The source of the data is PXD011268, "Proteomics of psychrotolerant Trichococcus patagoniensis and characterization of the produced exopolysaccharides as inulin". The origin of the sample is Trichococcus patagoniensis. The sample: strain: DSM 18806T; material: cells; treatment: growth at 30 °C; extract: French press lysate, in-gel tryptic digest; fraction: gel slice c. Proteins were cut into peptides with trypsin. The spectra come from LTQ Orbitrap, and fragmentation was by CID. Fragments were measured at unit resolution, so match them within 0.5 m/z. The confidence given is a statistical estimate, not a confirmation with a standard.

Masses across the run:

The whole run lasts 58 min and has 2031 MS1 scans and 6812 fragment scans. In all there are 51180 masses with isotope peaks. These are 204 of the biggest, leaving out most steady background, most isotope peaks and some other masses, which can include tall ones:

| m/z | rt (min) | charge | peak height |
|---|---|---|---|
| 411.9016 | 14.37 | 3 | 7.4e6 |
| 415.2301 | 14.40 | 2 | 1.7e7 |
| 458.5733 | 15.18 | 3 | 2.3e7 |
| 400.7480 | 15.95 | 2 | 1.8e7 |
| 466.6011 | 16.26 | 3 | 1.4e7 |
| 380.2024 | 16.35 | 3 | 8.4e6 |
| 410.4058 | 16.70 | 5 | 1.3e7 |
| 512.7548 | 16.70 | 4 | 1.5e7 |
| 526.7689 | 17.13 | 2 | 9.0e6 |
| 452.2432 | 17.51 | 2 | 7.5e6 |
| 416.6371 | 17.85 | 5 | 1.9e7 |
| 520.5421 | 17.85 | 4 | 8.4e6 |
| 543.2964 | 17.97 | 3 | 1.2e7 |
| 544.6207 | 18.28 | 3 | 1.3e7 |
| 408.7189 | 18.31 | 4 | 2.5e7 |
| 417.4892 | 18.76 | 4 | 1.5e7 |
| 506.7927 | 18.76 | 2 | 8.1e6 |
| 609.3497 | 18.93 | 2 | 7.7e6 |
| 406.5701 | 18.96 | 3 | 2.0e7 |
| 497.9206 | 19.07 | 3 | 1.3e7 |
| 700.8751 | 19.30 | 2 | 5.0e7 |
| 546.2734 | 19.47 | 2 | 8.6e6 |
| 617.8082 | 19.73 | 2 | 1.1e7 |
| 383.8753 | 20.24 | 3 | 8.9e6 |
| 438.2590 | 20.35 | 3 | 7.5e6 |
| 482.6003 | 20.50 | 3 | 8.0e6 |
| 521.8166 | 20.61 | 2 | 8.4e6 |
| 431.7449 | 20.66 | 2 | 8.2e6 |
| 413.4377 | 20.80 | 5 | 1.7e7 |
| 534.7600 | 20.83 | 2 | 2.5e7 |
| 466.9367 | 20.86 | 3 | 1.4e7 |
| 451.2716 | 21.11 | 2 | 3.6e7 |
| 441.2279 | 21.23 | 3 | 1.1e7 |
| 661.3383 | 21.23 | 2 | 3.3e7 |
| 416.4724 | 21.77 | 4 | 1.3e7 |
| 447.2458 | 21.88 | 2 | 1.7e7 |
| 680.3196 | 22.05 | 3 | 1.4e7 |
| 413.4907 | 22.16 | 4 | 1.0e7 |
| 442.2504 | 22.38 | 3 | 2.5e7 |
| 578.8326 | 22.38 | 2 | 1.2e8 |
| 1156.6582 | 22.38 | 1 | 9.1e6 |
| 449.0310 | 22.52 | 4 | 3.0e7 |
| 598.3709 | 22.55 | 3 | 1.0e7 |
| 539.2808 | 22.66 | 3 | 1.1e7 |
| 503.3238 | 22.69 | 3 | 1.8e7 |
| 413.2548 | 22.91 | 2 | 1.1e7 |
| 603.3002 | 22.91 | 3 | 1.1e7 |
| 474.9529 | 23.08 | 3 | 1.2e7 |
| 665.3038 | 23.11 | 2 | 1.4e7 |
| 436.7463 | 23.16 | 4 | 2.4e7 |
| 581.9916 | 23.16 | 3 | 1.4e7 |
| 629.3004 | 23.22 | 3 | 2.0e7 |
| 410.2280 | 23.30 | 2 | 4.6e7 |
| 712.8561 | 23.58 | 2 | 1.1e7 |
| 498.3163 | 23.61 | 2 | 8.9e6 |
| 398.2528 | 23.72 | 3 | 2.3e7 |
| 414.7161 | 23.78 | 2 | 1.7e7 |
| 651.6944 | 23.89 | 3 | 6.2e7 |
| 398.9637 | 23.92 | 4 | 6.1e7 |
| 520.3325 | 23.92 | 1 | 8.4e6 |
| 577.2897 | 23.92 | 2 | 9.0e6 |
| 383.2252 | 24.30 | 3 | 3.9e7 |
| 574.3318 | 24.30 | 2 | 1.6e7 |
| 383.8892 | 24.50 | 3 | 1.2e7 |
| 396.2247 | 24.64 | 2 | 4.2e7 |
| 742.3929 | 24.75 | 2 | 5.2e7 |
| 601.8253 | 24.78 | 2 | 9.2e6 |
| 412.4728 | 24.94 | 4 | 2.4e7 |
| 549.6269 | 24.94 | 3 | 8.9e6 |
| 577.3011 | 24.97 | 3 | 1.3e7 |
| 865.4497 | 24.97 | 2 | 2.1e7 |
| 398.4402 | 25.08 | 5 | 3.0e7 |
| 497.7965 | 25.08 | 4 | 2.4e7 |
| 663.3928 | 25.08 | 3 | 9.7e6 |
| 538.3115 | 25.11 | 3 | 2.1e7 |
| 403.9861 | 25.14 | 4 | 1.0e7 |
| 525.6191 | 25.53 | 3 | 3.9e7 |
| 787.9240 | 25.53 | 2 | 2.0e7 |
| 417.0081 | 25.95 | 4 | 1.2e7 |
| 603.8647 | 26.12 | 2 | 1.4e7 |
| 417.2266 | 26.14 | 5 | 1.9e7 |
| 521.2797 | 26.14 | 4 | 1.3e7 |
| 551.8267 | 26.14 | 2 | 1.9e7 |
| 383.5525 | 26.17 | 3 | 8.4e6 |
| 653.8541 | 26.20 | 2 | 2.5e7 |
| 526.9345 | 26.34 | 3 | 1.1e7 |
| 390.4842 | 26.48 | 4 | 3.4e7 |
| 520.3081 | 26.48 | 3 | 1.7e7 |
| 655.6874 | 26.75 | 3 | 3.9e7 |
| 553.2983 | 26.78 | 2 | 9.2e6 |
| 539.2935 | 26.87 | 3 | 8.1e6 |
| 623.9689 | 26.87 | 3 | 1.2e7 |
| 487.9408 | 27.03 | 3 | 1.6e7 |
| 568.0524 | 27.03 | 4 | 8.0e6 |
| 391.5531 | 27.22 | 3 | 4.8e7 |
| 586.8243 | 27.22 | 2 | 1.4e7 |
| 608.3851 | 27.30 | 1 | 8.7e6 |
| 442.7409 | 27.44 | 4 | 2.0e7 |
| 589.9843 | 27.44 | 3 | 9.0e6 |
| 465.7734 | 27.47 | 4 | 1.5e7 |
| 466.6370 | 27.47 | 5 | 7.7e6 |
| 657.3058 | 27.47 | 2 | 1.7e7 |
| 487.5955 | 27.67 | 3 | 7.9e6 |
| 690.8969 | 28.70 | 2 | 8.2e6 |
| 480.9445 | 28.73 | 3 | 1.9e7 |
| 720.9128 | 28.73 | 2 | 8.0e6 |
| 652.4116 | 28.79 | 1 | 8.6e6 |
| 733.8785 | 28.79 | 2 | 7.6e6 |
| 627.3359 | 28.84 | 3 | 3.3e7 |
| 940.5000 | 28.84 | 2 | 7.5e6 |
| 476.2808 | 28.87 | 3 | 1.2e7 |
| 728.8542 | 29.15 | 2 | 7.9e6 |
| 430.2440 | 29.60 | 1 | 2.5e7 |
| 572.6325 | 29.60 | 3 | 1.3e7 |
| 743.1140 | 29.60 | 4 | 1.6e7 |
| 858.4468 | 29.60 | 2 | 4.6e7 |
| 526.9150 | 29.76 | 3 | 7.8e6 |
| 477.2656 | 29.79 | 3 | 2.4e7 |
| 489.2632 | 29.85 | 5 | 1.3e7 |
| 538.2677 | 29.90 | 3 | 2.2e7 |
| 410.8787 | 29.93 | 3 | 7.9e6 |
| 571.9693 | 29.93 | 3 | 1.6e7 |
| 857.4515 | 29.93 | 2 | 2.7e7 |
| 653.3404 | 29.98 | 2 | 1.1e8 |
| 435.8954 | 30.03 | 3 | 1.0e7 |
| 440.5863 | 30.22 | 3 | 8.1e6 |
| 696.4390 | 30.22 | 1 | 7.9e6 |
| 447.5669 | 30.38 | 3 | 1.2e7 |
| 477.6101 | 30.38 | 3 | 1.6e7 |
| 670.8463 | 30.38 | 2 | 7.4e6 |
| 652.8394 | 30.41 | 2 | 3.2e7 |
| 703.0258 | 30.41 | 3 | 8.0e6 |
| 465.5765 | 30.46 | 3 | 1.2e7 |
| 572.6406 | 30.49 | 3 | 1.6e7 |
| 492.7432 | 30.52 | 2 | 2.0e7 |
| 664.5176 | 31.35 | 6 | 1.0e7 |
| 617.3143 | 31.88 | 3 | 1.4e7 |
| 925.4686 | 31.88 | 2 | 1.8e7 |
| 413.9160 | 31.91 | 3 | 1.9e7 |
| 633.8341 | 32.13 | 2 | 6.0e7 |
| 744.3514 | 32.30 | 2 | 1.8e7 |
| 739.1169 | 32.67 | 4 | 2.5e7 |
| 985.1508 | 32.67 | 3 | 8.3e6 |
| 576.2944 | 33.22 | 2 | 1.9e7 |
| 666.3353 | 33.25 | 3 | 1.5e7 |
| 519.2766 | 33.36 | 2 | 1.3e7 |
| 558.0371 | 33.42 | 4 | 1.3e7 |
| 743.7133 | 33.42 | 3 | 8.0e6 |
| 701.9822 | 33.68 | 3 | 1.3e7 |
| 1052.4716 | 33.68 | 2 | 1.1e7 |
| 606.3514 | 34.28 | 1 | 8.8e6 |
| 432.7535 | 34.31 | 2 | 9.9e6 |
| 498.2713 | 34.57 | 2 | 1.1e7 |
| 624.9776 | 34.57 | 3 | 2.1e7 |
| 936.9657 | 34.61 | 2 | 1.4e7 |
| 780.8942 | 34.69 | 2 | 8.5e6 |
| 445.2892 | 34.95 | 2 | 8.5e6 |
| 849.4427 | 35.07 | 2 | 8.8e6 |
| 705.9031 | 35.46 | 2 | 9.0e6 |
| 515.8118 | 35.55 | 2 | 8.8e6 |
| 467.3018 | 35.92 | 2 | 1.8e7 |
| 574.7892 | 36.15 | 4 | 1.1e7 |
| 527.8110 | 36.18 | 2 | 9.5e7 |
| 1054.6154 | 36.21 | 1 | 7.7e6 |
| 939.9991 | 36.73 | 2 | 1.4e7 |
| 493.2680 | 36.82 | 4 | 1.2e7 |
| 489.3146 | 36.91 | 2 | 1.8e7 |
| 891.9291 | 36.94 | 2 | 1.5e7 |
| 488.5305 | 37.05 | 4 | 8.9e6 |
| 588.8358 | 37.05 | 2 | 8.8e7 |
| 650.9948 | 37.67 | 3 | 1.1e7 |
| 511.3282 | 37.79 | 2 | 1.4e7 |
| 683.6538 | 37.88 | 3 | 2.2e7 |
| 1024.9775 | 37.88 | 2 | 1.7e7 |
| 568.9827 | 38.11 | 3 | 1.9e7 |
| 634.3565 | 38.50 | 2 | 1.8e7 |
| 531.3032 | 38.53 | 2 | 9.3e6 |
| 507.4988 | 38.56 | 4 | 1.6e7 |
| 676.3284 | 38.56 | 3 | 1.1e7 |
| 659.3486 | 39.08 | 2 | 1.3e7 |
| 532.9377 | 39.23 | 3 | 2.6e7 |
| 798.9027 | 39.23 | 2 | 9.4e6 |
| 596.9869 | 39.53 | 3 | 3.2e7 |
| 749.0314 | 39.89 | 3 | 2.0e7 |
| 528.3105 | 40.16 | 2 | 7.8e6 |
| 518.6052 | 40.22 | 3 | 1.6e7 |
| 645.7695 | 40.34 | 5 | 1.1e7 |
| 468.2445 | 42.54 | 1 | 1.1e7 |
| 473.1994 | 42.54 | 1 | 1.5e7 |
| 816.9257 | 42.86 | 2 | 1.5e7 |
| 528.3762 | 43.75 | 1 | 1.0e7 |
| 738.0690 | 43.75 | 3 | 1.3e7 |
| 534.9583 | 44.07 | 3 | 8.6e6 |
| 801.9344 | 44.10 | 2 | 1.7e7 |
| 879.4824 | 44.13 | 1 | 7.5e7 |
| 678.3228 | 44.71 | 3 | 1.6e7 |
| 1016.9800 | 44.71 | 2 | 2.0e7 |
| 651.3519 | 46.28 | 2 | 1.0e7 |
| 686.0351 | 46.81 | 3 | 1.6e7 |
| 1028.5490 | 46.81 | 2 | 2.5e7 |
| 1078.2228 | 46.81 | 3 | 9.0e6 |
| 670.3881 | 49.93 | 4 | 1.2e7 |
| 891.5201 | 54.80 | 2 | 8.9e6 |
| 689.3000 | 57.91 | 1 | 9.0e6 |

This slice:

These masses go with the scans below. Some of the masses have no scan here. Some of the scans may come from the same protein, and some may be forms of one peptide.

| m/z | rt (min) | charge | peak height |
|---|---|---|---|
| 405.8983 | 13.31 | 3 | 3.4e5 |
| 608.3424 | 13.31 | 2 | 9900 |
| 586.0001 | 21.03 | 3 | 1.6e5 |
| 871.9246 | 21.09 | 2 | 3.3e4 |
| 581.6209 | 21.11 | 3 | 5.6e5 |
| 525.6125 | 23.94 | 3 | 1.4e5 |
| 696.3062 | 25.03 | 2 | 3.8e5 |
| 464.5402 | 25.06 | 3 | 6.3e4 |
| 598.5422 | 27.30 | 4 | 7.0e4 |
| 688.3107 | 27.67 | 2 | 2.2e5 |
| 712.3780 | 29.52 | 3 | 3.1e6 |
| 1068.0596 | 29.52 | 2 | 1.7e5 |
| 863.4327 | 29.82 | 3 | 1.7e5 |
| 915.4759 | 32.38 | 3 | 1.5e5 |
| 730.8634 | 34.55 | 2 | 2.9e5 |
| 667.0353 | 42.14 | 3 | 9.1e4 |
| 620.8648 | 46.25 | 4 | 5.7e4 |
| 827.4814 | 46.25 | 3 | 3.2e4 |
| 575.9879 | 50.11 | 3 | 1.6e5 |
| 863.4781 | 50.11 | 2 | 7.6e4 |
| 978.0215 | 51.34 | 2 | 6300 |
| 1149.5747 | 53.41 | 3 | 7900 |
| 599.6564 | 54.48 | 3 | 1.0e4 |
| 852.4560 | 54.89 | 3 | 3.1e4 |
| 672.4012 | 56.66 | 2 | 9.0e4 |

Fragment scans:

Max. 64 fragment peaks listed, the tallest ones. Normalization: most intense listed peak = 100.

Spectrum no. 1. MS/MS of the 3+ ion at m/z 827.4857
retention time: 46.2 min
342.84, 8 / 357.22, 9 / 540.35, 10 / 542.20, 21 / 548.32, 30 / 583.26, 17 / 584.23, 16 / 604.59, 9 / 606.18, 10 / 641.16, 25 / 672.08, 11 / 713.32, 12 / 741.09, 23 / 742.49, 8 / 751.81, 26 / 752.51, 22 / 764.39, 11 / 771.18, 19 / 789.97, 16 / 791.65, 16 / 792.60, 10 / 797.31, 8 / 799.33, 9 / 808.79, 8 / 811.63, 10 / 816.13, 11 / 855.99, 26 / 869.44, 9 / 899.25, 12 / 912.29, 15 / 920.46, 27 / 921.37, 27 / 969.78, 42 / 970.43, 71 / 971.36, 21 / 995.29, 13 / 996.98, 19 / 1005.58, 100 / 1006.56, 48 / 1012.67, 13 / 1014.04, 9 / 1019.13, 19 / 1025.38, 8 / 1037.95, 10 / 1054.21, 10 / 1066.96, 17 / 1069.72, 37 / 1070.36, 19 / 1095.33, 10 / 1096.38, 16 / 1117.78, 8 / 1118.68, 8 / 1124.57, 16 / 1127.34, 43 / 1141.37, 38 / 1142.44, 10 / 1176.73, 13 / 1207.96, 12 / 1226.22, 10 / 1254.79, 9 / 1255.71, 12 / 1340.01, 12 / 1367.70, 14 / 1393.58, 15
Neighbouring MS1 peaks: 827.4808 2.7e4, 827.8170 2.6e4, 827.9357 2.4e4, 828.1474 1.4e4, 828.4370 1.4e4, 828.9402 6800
Best candidate: NLDKAVEELTLISGQKPVITLAK (confidence 0.99)
Identified fragments:
- b3+, 342.84
- b5+, 542.20
- b6+, 641.16
- y7+, 741.09
- b14++, 742.49
- y21+++, 751.81
- y15++, 791.65
- b15-H2O++, 797.31
- y16++, 855.99
- y8+, 869.44
- b8+, 899.25
- y17++, 920.46
- y18++, 970.43
- b9-NH3+, 995.29
- y19++, 1005.58
- b19++, 1025.38
- y20++, 1069.72
- b10-H2O+, 1095.33
- b10-NH3+, 1096.38
- y21++, 1127.34
- y11+, 1141.37
- y11+ M+1, 1142.44
- y13+, 1367.70

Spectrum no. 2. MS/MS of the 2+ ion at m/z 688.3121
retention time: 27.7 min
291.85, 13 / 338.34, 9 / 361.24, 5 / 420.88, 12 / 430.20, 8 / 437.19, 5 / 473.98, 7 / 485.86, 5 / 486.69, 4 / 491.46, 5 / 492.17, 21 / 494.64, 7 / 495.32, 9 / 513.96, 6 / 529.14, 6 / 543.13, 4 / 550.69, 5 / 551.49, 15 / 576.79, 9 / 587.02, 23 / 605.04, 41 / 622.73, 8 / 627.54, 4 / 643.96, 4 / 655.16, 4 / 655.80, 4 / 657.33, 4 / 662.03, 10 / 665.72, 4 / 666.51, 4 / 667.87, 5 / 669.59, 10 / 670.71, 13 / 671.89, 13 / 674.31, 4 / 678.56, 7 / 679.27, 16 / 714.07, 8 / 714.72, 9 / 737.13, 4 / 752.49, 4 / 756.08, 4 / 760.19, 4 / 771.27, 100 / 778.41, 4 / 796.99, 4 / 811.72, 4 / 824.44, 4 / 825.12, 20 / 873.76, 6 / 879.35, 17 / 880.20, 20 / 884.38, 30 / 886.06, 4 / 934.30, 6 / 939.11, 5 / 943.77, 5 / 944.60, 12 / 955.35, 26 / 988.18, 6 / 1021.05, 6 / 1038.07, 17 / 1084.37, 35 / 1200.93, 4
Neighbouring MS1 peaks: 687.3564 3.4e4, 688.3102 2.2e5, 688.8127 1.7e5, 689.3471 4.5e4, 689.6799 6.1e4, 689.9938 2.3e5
Best candidate: MC[Carbamidomethyl]EALGYNVYR (confidence 0.99)
Identified fragments:
- b2+, 291.85
- b3+, 420.88
- y3+, 437.19
- b4-H2O+, 473.98
- b4+, 492.17
- b5-H2O+, 587.02
- b5+, 605.04
- y10++, 622.73
- b6-H2O+, 643.96
- b6+, 662.03
- precursor-H2O++, 679.27
- y5+, 714.07
- y6+, 771.27
- b7+, 825.12
- y7+, 884.38
- b8+, 939.11
- y8+, 955.35
- b9+, 1038.07
- y9+, 1084.37

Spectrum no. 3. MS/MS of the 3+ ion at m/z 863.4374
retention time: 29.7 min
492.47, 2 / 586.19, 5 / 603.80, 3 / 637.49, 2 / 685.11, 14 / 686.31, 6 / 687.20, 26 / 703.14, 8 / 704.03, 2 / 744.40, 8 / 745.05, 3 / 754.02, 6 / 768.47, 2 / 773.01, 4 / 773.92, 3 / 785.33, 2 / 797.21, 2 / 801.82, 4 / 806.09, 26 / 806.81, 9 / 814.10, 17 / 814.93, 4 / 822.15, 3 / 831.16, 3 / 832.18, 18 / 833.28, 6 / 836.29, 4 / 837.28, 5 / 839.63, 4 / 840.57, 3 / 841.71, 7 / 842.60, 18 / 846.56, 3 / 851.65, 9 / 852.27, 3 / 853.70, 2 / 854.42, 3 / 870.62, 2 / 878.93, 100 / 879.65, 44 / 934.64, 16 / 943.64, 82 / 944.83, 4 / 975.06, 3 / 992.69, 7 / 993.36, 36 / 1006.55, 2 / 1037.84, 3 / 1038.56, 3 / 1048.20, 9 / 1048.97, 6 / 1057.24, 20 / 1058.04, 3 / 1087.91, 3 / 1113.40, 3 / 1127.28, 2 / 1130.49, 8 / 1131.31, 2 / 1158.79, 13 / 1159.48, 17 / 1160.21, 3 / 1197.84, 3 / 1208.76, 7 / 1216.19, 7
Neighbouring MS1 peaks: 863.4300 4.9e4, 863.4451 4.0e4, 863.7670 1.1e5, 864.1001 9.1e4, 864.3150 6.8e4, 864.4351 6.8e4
Best candidate: ATVGM[Oxidation]QVEPGDDVRVNGNQIFVAR (confidence 0.99)
Identified fragments:
- b7-H2O+, 685.11
- y12++, 687.20
- b7+, 703.14
- b7+ M+1, 704.03
- y13++, 744.40
- y14++, 801.82
- y22+++, 806.09
- b8-H2O+, 814.10
- b8-H2O+ M+1, 814.93
- b8+, 832.18
- b8+ M+1, 833.28
- b16++, 842.60
- y16++, 878.93
- y17-H2O++ or y17-NH3++, 934.64
- y17++, 943.64
- y18++, 993.36
- y19++, 1057.24
- y20++, 1130.49
- y21++, 1159.48

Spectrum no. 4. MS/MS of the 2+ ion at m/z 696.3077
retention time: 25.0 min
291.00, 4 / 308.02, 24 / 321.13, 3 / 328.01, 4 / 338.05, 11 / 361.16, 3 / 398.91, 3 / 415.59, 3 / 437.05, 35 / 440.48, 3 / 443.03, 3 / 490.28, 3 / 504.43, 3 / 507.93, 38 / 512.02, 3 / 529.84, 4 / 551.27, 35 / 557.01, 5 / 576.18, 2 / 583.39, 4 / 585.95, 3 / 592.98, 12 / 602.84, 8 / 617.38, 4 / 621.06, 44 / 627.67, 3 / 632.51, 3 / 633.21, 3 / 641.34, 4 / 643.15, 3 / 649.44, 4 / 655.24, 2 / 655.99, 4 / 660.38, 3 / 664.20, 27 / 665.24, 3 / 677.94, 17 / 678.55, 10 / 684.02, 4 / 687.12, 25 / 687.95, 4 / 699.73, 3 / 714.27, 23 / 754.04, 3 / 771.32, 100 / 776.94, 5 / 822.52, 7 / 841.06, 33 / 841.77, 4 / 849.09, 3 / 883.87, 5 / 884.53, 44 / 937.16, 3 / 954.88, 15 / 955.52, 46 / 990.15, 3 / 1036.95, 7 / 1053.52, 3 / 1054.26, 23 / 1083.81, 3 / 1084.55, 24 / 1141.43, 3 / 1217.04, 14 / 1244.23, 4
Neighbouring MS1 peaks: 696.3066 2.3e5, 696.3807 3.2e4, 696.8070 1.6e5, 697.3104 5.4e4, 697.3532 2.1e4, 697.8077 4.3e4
Against scan 2, this peptide measures about 15.99 Da heavier. The peaks in common include that scan's y5+, y6+, y7+, y8+ and y9+. Shifted by that mass: scan 2's b2+ to 308.02, b4+ to 507.93, b5+ to 621.06, b6+ to 677.94, b7+ to 841.06.
Best candidate: M[Oxidation]C[Carbamidomethyl]EALGYNVYR (confidence 0.99)
Identified fragments:
- b2+, 308.02
- y2-NH3+, 321.13
- y2+, 338.05
- b3+ or y3+, 437.05
- b4+, 507.93
- y4+, 551.27
- b5+, 621.06
- b6+, 677.94
- precursor-H2O++, 687.12
- y5+, 714.27
- y6+, 771.32
- b7+, 841.06
- y7+, 884.53
- y8+, 955.52
- b9+, 1054.26
- y9+, 1084.55

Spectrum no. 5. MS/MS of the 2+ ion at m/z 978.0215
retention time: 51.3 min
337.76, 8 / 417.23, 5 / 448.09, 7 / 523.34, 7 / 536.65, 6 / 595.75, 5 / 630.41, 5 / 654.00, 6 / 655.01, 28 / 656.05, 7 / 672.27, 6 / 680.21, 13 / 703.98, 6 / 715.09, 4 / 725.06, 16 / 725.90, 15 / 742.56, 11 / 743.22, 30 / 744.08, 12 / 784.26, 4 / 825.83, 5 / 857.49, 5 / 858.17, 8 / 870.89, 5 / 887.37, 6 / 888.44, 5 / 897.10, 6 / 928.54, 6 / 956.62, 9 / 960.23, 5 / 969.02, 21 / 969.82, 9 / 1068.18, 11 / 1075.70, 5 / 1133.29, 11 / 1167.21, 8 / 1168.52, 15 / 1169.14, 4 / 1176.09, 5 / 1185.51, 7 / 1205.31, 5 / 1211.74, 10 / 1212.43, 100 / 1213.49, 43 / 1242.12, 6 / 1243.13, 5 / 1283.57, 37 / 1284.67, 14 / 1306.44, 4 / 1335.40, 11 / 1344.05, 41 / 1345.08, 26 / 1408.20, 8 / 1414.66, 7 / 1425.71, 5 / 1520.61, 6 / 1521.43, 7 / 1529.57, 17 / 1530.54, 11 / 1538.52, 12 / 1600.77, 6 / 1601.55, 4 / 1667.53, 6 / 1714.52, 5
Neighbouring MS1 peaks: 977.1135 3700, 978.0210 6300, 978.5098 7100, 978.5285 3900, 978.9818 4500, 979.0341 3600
Best candidate: QILADMAPLDLEDIEIR (confidence 0.99)
Identified fragments:
- y3+, 417.23
- b6-H2O+, 654.00
- b6-NH3+, 655.01
- b6-NH3+ M+1, 656.05
- b6+, 672.27
- a7+, 715.09
- b7-H2O+, 725.06
- b7+, 743.22
- b7+ M+1, 744.08
- y15++, 857.49
- y7+, 887.37
- precursor-H2O++, 969.02
- b10+, 1068.18
- y10+, 1212.43
- y10+ M+1, 1213.49
- y11+, 1283.57
- y11+ M+1, 1284.67
- y12+, 1414.66
- b13+, 1425.71
- b14-H2O+, 1520.61
- b14-NH3+, 1521.43
- y13+, 1529.57
- y13+ M+1, 1530.54
- b14+, 1538.52
- y14+, 1600.77
- b15+, 1667.53

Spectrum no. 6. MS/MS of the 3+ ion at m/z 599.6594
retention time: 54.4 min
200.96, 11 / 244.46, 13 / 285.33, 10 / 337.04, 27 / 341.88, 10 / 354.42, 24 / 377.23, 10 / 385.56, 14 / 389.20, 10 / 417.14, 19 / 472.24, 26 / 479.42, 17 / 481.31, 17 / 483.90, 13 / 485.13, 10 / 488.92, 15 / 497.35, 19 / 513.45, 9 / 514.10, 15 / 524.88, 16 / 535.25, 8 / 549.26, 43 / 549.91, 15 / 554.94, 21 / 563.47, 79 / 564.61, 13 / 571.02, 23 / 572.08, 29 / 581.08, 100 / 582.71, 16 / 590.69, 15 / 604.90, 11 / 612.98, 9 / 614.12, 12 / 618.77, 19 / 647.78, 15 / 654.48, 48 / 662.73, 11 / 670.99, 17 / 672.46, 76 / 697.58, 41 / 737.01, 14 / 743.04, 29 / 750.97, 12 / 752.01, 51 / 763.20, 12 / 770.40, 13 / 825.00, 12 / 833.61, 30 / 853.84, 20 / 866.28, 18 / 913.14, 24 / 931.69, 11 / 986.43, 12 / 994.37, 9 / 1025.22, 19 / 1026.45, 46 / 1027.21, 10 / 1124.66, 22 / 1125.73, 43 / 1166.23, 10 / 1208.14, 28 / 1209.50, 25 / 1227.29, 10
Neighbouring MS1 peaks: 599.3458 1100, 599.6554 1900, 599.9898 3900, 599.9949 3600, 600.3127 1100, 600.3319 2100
Best candidate: MYDFLDKLVTVSLPR (confidence 0.99)
Identified fragments:
- y4+, 472.24
- b8++, 514.10
- b9++, 563.47
- b10-H2O++, 604.90
- b10++, 614.12
- y6+, 672.46
- y13++, 752.01
- y14++, 833.61
- b8+, 1026.45
- b9+, 1125.73

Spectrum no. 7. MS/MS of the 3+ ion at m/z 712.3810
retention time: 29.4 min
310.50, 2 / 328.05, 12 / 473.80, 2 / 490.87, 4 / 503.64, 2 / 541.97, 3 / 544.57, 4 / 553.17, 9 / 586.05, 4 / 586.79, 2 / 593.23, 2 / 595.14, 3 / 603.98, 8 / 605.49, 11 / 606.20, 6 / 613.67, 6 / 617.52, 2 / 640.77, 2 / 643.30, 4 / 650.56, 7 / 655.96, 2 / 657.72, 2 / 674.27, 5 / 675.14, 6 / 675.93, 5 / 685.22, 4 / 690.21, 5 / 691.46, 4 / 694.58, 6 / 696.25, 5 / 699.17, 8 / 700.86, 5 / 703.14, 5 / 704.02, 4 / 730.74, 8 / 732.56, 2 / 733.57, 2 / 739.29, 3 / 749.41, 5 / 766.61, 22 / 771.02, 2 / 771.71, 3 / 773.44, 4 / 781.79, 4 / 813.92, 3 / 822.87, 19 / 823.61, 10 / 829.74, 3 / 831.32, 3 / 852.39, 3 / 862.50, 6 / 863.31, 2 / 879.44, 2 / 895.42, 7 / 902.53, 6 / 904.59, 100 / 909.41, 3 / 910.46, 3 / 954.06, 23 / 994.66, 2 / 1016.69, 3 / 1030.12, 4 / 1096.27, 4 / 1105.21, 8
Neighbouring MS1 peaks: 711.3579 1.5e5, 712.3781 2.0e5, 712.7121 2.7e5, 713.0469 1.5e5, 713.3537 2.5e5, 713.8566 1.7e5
Best candidate: NNVYIALNKPVGITC[Carbamidomethyl]TTEK (confidence 0.99)
Identified fragments:
- b3+, 328.05
- y10++, 553.17
- b5+, 603.98
- b11-NH3++, 605.49
- b6+, 675.14
- b13++, 699.17
- y13++, 730.74
- y6+, 739.29
- y14++, 766.61
- y15++, 822.87
- y16++, 904.59
- y17++, 954.06
- y10+, 1105.21

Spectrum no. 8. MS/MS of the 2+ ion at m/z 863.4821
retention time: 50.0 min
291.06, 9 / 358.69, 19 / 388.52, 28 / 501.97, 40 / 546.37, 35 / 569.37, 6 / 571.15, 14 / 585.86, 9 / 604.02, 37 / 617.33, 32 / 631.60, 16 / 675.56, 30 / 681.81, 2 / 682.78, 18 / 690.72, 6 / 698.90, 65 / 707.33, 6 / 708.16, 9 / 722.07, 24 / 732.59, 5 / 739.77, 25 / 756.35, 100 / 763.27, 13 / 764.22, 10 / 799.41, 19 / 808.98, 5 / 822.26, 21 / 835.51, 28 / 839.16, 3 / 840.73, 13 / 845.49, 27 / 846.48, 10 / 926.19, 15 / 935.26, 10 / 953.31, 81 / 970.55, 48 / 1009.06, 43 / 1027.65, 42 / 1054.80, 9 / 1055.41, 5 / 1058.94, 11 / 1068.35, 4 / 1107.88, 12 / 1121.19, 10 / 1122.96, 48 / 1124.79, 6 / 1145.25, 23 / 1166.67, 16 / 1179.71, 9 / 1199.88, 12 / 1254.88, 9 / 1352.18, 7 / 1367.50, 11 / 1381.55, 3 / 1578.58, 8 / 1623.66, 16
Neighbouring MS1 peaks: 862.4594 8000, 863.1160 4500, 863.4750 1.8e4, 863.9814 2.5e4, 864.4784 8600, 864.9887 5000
Best candidate: IMNINLGTLPIGQWR (confidence 0.99)
Identified fragments:
- y4+, 546.37
- b5-NH3+, 569.37
- y10++, 571.15
- y12-H2O++, 675.56
- y13-H2O++, 732.59
- y6+ or b7+, 756.35
- y8+, 970.55
- y9+, 1027.65
- y11+, 1254.88

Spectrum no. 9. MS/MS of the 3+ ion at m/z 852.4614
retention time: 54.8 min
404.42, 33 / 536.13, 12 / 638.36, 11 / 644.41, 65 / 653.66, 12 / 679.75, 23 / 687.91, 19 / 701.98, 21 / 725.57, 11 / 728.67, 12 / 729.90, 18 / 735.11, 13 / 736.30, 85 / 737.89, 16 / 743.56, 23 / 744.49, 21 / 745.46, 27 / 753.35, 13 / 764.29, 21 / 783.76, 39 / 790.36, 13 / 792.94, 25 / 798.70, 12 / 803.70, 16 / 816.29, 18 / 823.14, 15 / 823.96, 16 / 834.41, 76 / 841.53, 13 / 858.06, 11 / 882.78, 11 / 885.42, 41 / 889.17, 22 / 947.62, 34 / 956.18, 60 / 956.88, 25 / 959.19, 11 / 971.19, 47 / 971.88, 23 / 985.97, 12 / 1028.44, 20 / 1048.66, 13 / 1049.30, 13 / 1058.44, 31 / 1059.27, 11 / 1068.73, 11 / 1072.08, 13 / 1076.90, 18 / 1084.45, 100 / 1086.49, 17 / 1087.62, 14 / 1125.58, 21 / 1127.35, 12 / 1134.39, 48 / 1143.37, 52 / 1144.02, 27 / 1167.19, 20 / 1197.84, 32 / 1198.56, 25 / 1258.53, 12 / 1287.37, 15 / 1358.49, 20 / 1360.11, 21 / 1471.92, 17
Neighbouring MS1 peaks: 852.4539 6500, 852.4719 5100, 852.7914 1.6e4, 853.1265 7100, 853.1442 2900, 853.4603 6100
Best candidate: LDKDSEGLILLTNDGDIVNEILR (confidence 0.99)
Identified fragments:
- y5+, 644.41
- y6-H2O+, 725.57
- y13++, 736.30
- y6+, 743.56
- b7+, 745.46
- b15++ or y14++, 792.94
- b8-NH3+ or b16-H2O++, 841.53
- b18-H2O++, 947.62
- b18++, 956.88
- y9+, 1028.44
- b10+, 1084.45
- y10+, 1143.37
- b11+, 1197.84
- y13+, 1471.92

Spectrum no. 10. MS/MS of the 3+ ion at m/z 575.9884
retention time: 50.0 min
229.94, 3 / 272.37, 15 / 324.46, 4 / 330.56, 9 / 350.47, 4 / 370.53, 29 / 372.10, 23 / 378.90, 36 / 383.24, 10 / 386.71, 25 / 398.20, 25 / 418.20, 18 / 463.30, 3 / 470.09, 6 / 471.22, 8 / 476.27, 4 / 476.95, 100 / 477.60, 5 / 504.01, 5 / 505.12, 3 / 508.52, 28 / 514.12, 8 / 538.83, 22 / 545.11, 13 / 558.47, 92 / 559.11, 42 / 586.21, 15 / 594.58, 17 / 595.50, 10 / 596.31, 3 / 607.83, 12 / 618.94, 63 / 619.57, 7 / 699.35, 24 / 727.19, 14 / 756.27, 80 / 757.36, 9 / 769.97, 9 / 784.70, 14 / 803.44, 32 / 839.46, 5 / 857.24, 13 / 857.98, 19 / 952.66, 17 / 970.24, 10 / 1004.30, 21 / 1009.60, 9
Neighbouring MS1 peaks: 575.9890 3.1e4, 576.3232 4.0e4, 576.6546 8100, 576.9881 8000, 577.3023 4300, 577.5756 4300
Best candidate: IMNINLGTLPIGQWR (confidence 0.90)
Identified fragments:
- b7++ or y6++, 378.90
- y3-H2O+, 471.22
- b9-H2O++ or y8-H2O++, 476.95
- y9++, 514.12
- b5+, 586.21
- y11-H2O++ or b12++, 618.94
- b6+, 699.35
- y6+ or b7+, 756.27
- b8+, 857.24

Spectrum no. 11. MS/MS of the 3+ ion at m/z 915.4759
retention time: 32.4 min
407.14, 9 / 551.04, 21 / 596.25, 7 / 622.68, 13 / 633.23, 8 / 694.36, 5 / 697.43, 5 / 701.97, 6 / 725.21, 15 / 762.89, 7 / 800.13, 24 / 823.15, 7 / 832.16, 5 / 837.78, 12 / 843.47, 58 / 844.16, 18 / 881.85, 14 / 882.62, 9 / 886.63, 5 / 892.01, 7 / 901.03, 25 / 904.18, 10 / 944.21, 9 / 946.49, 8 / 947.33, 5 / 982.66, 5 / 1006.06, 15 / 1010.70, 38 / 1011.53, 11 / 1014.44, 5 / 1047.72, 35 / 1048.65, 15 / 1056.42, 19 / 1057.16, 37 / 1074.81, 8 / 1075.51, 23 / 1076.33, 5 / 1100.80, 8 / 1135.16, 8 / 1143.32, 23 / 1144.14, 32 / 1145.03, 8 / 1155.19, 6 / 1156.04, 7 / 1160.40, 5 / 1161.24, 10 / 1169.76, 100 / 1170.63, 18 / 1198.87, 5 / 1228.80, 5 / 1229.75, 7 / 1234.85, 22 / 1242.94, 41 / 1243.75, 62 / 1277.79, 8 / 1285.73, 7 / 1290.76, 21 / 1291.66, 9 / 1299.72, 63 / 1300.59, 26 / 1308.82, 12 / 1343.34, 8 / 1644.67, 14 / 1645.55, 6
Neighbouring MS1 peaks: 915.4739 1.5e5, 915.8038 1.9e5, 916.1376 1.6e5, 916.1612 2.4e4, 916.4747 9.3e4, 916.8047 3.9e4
Best candidate: SENQHEKEYVVSVDRPITPEFLK (confidence 0.99)
Identified fragments:
- y3+, 407.14
- y9++, 551.04
- b5+, 596.25
- b10++, 622.68
- y5+, 633.23
- b6+, 725.21
- y19+++, 762.89
- y21+++, 843.47
- y15++, 881.85
- y22+++, 886.63
- b15-H2O++, 892.01
- b15++, 901.03
- y16++, 946.49
- b8+, 982.66
- b17++, 1006.06
- y17++, 1010.70
- b18-H2O++, 1047.72
- b18++, 1056.42
- y18++, 1075.51
- y9+, 1100.80
- b20++, 1169.76
- b21++, 1242.94
- b22-H2O++, 1290.76
- b22++, 1299.72
- b14+, 1644.67
- b14+ M+1, 1645.55

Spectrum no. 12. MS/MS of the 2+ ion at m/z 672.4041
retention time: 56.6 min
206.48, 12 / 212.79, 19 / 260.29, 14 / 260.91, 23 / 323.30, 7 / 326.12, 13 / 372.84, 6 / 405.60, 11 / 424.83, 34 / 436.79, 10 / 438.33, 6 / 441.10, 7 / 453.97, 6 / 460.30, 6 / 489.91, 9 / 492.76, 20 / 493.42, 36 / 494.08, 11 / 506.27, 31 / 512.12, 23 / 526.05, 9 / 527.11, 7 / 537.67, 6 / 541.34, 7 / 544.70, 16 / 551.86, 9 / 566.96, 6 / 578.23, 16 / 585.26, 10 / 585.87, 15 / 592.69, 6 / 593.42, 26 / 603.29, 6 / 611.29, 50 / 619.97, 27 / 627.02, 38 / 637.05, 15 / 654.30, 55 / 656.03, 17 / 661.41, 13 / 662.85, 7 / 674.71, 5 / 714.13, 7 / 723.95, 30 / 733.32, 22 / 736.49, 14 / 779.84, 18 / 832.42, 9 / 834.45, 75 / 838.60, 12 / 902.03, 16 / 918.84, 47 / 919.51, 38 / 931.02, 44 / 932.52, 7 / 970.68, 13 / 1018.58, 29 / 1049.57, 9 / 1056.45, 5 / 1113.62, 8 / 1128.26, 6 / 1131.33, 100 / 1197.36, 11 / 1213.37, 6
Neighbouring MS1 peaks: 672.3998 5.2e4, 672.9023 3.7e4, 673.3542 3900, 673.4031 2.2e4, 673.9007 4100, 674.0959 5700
Best candidate: VIIVSVIDNLMK (confidence 0.98)
Identified fragments:
- b2+, 212.79
- y2-NH3+, 260.91
- b3+, 326.12
- b4+, 424.83
- y8++, 460.30
- b5-H2O+, 494.08
- b5+, 512.12
- b6+, 611.29
- y5+, 619.97
- y6+, 733.32
- y7+, 832.42
- y8+, 919.51
- y9+, 1018.58
- b10-NH3+, 1049.57
- y10+, 1131.33
- b11+, 1197.36

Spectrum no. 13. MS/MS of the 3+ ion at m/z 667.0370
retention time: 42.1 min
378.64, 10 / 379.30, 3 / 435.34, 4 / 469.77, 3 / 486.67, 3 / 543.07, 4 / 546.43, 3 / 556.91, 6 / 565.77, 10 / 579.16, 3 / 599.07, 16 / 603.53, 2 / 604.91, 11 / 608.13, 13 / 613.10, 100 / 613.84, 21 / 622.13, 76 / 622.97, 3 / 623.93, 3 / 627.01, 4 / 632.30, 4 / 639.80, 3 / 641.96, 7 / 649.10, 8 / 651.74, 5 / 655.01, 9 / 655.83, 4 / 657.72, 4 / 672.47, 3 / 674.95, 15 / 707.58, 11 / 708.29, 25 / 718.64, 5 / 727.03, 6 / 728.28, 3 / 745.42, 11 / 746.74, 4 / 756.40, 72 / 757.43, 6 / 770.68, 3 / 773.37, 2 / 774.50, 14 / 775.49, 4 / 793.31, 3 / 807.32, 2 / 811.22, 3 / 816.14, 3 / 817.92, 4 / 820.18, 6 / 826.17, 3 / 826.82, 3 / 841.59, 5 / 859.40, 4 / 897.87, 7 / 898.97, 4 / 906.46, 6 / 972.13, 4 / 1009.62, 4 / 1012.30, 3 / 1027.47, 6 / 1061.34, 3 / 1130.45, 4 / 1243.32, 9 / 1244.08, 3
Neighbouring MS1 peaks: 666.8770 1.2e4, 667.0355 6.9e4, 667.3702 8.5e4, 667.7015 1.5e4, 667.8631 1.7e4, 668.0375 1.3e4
Best candidate: TRIM[Oxidation]NINLGTLPIGQWR (confidence 0.99)
Identified fragments:
- y6++, 378.64
- b10++, 565.77
- b11-H2O++, 613.10
- b11++, 622.13
- b5+, 632.30
- b6+, 745.42
- y6+, 756.40
- y6+ M+1, 757.43
- b7+, 859.40
- y9+, 1027.47
- b10+, 1130.45

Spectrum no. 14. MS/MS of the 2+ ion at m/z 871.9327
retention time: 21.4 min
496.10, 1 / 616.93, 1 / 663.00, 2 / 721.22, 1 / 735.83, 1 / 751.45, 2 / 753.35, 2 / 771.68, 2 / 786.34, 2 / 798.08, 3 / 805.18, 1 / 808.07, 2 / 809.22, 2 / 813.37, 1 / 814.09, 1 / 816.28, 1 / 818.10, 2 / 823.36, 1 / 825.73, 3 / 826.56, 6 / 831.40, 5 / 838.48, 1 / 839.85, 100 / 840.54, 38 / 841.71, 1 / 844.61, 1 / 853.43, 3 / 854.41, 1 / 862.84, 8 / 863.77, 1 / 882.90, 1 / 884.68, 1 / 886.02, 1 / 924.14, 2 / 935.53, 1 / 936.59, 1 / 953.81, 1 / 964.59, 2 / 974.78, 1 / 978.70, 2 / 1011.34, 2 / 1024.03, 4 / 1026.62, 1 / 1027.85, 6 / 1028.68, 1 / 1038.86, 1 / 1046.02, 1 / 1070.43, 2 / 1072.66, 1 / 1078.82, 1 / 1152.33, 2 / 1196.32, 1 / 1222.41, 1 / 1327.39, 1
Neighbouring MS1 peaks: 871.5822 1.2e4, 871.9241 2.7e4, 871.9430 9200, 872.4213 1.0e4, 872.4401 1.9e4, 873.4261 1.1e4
Best candidate: M[Oxidation]RINQYISEAGTTSR (confidence 0.90)
Identified fragments:
- precursor-H2O++, 862.84

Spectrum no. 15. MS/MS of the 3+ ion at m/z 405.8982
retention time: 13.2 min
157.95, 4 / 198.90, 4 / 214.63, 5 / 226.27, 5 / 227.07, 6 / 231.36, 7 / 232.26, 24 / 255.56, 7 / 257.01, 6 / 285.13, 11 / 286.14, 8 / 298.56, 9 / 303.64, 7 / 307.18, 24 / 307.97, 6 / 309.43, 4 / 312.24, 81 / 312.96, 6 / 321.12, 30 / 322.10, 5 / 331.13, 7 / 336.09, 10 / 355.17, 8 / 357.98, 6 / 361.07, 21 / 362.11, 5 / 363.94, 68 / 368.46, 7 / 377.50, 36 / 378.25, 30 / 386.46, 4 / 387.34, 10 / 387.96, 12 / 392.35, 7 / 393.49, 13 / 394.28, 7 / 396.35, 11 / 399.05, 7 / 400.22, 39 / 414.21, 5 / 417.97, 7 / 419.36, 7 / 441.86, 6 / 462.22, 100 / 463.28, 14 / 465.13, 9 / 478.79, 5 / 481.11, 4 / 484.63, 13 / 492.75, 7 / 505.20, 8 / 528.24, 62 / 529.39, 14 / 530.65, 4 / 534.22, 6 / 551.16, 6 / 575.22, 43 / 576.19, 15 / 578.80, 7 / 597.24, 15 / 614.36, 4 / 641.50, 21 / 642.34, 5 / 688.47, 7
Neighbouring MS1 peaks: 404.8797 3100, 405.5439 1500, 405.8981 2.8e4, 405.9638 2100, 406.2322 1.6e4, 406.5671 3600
Best candidate: RGADKLITEGR (confidence 0.99)
Identified fragments:
- y2+, 232.26
- b3+, 285.13
- b6-H2O++, 312.24
- b6++, 321.12
- y3+, 361.07
- y3+ M+1, 362.11
- b7++, 377.50
- y4+, 462.22
- y4+ M+1, 463.28
- b5+, 528.24
- b5+ M+1, 529.39
- y5+, 575.22
- y5+ M+1, 576.19
- b6+, 641.50
- b6+ M+1, 642.34
- y6+, 688.47

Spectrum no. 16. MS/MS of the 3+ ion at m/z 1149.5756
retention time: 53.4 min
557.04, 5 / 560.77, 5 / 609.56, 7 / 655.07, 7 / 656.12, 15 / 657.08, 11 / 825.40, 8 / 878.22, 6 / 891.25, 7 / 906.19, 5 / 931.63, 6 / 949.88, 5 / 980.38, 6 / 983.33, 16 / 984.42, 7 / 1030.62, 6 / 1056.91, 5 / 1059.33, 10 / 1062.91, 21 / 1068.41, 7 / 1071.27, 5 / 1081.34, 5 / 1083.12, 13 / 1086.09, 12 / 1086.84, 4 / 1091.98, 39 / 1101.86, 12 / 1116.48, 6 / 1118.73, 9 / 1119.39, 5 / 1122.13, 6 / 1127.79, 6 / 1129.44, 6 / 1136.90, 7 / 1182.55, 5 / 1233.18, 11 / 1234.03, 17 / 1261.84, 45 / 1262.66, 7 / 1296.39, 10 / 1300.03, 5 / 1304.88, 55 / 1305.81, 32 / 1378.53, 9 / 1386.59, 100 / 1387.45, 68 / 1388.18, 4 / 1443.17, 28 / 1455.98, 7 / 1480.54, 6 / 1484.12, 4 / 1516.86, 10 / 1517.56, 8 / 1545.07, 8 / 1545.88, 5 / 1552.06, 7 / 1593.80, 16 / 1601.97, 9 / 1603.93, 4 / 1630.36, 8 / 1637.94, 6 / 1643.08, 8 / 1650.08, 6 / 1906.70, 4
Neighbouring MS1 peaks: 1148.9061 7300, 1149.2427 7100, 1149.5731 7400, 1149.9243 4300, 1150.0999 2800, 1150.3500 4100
Best candidate: AVAN[Deamidated]GM[Oxidation]IYSGTQAQALGLVDEIAYTDDALKAMK via the M+1 peak (confidence 0.75) or AVANGM[Oxidation]IYSGTQAQALGLVDEIAYTDDALKAMK via the M+2 peak (confidence 0.15)
A deamidated peptide is hard to tell from a heavier isotope of the unmodified one.
Identified fragments (best match):
- y18+++ or b7-H2O+, 656.12
- y18++, 983.33
- y29+++, 1030.62
- y30-H2O+++, 1062.91
- y20++, 1083.12
- b22-H2O++, 1101.86
- y21++, 1118.73
- y23++, 1233.18
- y24++, 1261.84
- y25-H2O++, 1296.39
- y25++, 1304.88
- y26++, 1386.59
- y27++, 1443.17
- b15+, 1480.54
- y28++, 1516.86
- y29++, 1545.07
- b16+, 1593.80

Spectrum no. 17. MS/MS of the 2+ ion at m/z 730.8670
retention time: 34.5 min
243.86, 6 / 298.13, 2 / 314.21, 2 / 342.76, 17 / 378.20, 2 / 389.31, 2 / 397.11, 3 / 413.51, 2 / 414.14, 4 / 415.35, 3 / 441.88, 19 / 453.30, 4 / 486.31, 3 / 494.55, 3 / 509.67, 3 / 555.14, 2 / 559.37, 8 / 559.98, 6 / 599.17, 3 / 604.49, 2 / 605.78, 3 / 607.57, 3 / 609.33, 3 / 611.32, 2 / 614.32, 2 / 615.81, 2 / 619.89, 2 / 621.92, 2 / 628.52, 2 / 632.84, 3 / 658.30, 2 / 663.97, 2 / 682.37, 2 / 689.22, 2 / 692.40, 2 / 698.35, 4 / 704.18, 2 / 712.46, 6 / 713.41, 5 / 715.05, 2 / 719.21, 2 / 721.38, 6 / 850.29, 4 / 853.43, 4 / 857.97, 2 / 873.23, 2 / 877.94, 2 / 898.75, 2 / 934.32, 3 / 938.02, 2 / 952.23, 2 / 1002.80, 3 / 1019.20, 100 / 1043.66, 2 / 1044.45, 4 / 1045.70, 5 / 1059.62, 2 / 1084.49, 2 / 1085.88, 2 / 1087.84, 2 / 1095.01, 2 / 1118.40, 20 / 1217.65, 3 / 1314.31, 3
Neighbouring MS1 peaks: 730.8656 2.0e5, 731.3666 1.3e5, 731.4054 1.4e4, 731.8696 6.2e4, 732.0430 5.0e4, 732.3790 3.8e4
Best candidate: GWVVPNSIVC[Carbamidomethyl]DSK (confidence 0.99)
Identified fragments:
- b2+, 243.86
- b3+, 342.76
- a4+, 414.14
- b4+, 441.88
- y10++, 559.37
- y11++, 609.33
- b8+, 853.43
- b9-H2O+, 934.32
- b9+, 952.23
- y9+, 1019.20
- y10+, 1118.40
- b12+, 1314.31

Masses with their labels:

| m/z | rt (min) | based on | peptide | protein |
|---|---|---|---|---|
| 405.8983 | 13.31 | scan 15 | RGADKLITEGR | Pseudouridine synthase (A0A2T5IEI8) |
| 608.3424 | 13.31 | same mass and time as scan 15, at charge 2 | RGADKLITEGR | Pseudouridine synthase (A0A2T5IEI8) |
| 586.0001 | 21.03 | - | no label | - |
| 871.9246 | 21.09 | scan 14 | M[Oxidation]RINQYISEAGTTSR | Pseudouridine synthase (A0A2T5IEI8) |
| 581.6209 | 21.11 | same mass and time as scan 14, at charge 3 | M[Oxidation]RINQYISEAGTTSR | Pseudouridine synthase (A0A2T5IEI8) |
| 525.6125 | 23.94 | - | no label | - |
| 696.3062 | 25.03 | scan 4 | M[Oxidation]C[Carbamidomethyl]EALGYNVYR | Pseudouridine synthase (A0A2T5IEI8) |
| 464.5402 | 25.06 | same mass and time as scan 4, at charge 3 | M[Oxidation]C[Carbamidomethyl]EALGYNVYR | Pseudouridine synthase (A0A2T5IEI8) |
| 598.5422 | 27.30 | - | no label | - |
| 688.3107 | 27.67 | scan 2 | MC[Carbamidomethyl]EALGYNVYR | Pseudouridine synthase (A0A2T5IEI8) |
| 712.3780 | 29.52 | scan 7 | NNVYIALNKPVGITC[Carbamidomethyl]TTEK | Pseudouridine synthase (A0A2T5IEI8) |
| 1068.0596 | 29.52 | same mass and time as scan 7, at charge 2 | NNVYIALNKPVGITC[Carbamidomethyl]TTEK | Pseudouridine synthase (A0A2T5IEI8) |
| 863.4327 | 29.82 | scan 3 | ATVGM[Oxidation]QVEPGDDVRVNGNQIFVAR | Pseudouridine synthase (A0A2T5IEI8) |
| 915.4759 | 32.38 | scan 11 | SENQHEKEYVVSVDRPITPEFLK | Pseudouridine synthase (A0A2T5IEI8) |
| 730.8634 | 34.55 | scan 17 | GWVVPNSIVC[Carbamidomethyl]DSK | argC |
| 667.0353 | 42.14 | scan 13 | TRIM[Oxidation]NINLGTLPIGQWR | Pseudouridine synthase (A0A2T5IEI8) |
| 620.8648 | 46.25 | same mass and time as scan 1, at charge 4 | NLDKAVEELTLISGQKPVITLAK | rplE |
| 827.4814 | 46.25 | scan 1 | NLDKAVEELTLISGQKPVITLAK | rplE |
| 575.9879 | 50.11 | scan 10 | IMNINLGTLPIGQWR | Pseudouridine synthase (A0A2T5IEI8) |
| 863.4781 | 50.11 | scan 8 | IMNINLGTLPIGQWR | Pseudouridine synthase (A0A2T5IEI8) |
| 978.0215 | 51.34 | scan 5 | QILADMAPLDLEDIEIR | ABC-2 type transport system ATP-binding protein (A0A2T5IJL6) |
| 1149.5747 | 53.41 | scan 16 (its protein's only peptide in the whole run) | AVAN[Deamidated]GM[Oxidation]IYSGTQAQALGLVDEIAYTDDALKAMK via the M+1 peak (uncertain) | Protease-4 (A0A2T5IN38) (rests on one peptide) |
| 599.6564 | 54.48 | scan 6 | MYDFLDKLVTVSLPR | rplE |
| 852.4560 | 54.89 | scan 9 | LDKDSEGLILLTNDGDIVNEILR | Pseudouridine synthase (A0A2T5IEI8) |
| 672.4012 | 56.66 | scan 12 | VIIVSVIDNLMK | argC |

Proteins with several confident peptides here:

- Scans 1 and 6: 2 peptides of Large ribosomal subunit protein uL5 (rplE, A0A2T5IP92). These scans cover residues 49-71 and 96-110 of its 179 residues.
- Scans 2, 3, 4, 7, 8, 9, 10, 11, 13, 14 and 15: 9 peptides of Pseudouridine synthase (C8U37_11830, A0A2T5IEI8). These scans cover residues 1-26, 34-76, 98-143, 184-194 and 198-214 of its 235 residues.
- Scans 12 and 17: 2 peptides of N-acetyl-gamma-glutamyl-phosphate reductase (argC, A0A2T5IIP9). These scans cover residues 166-178 and 306-317 of its 346 residues.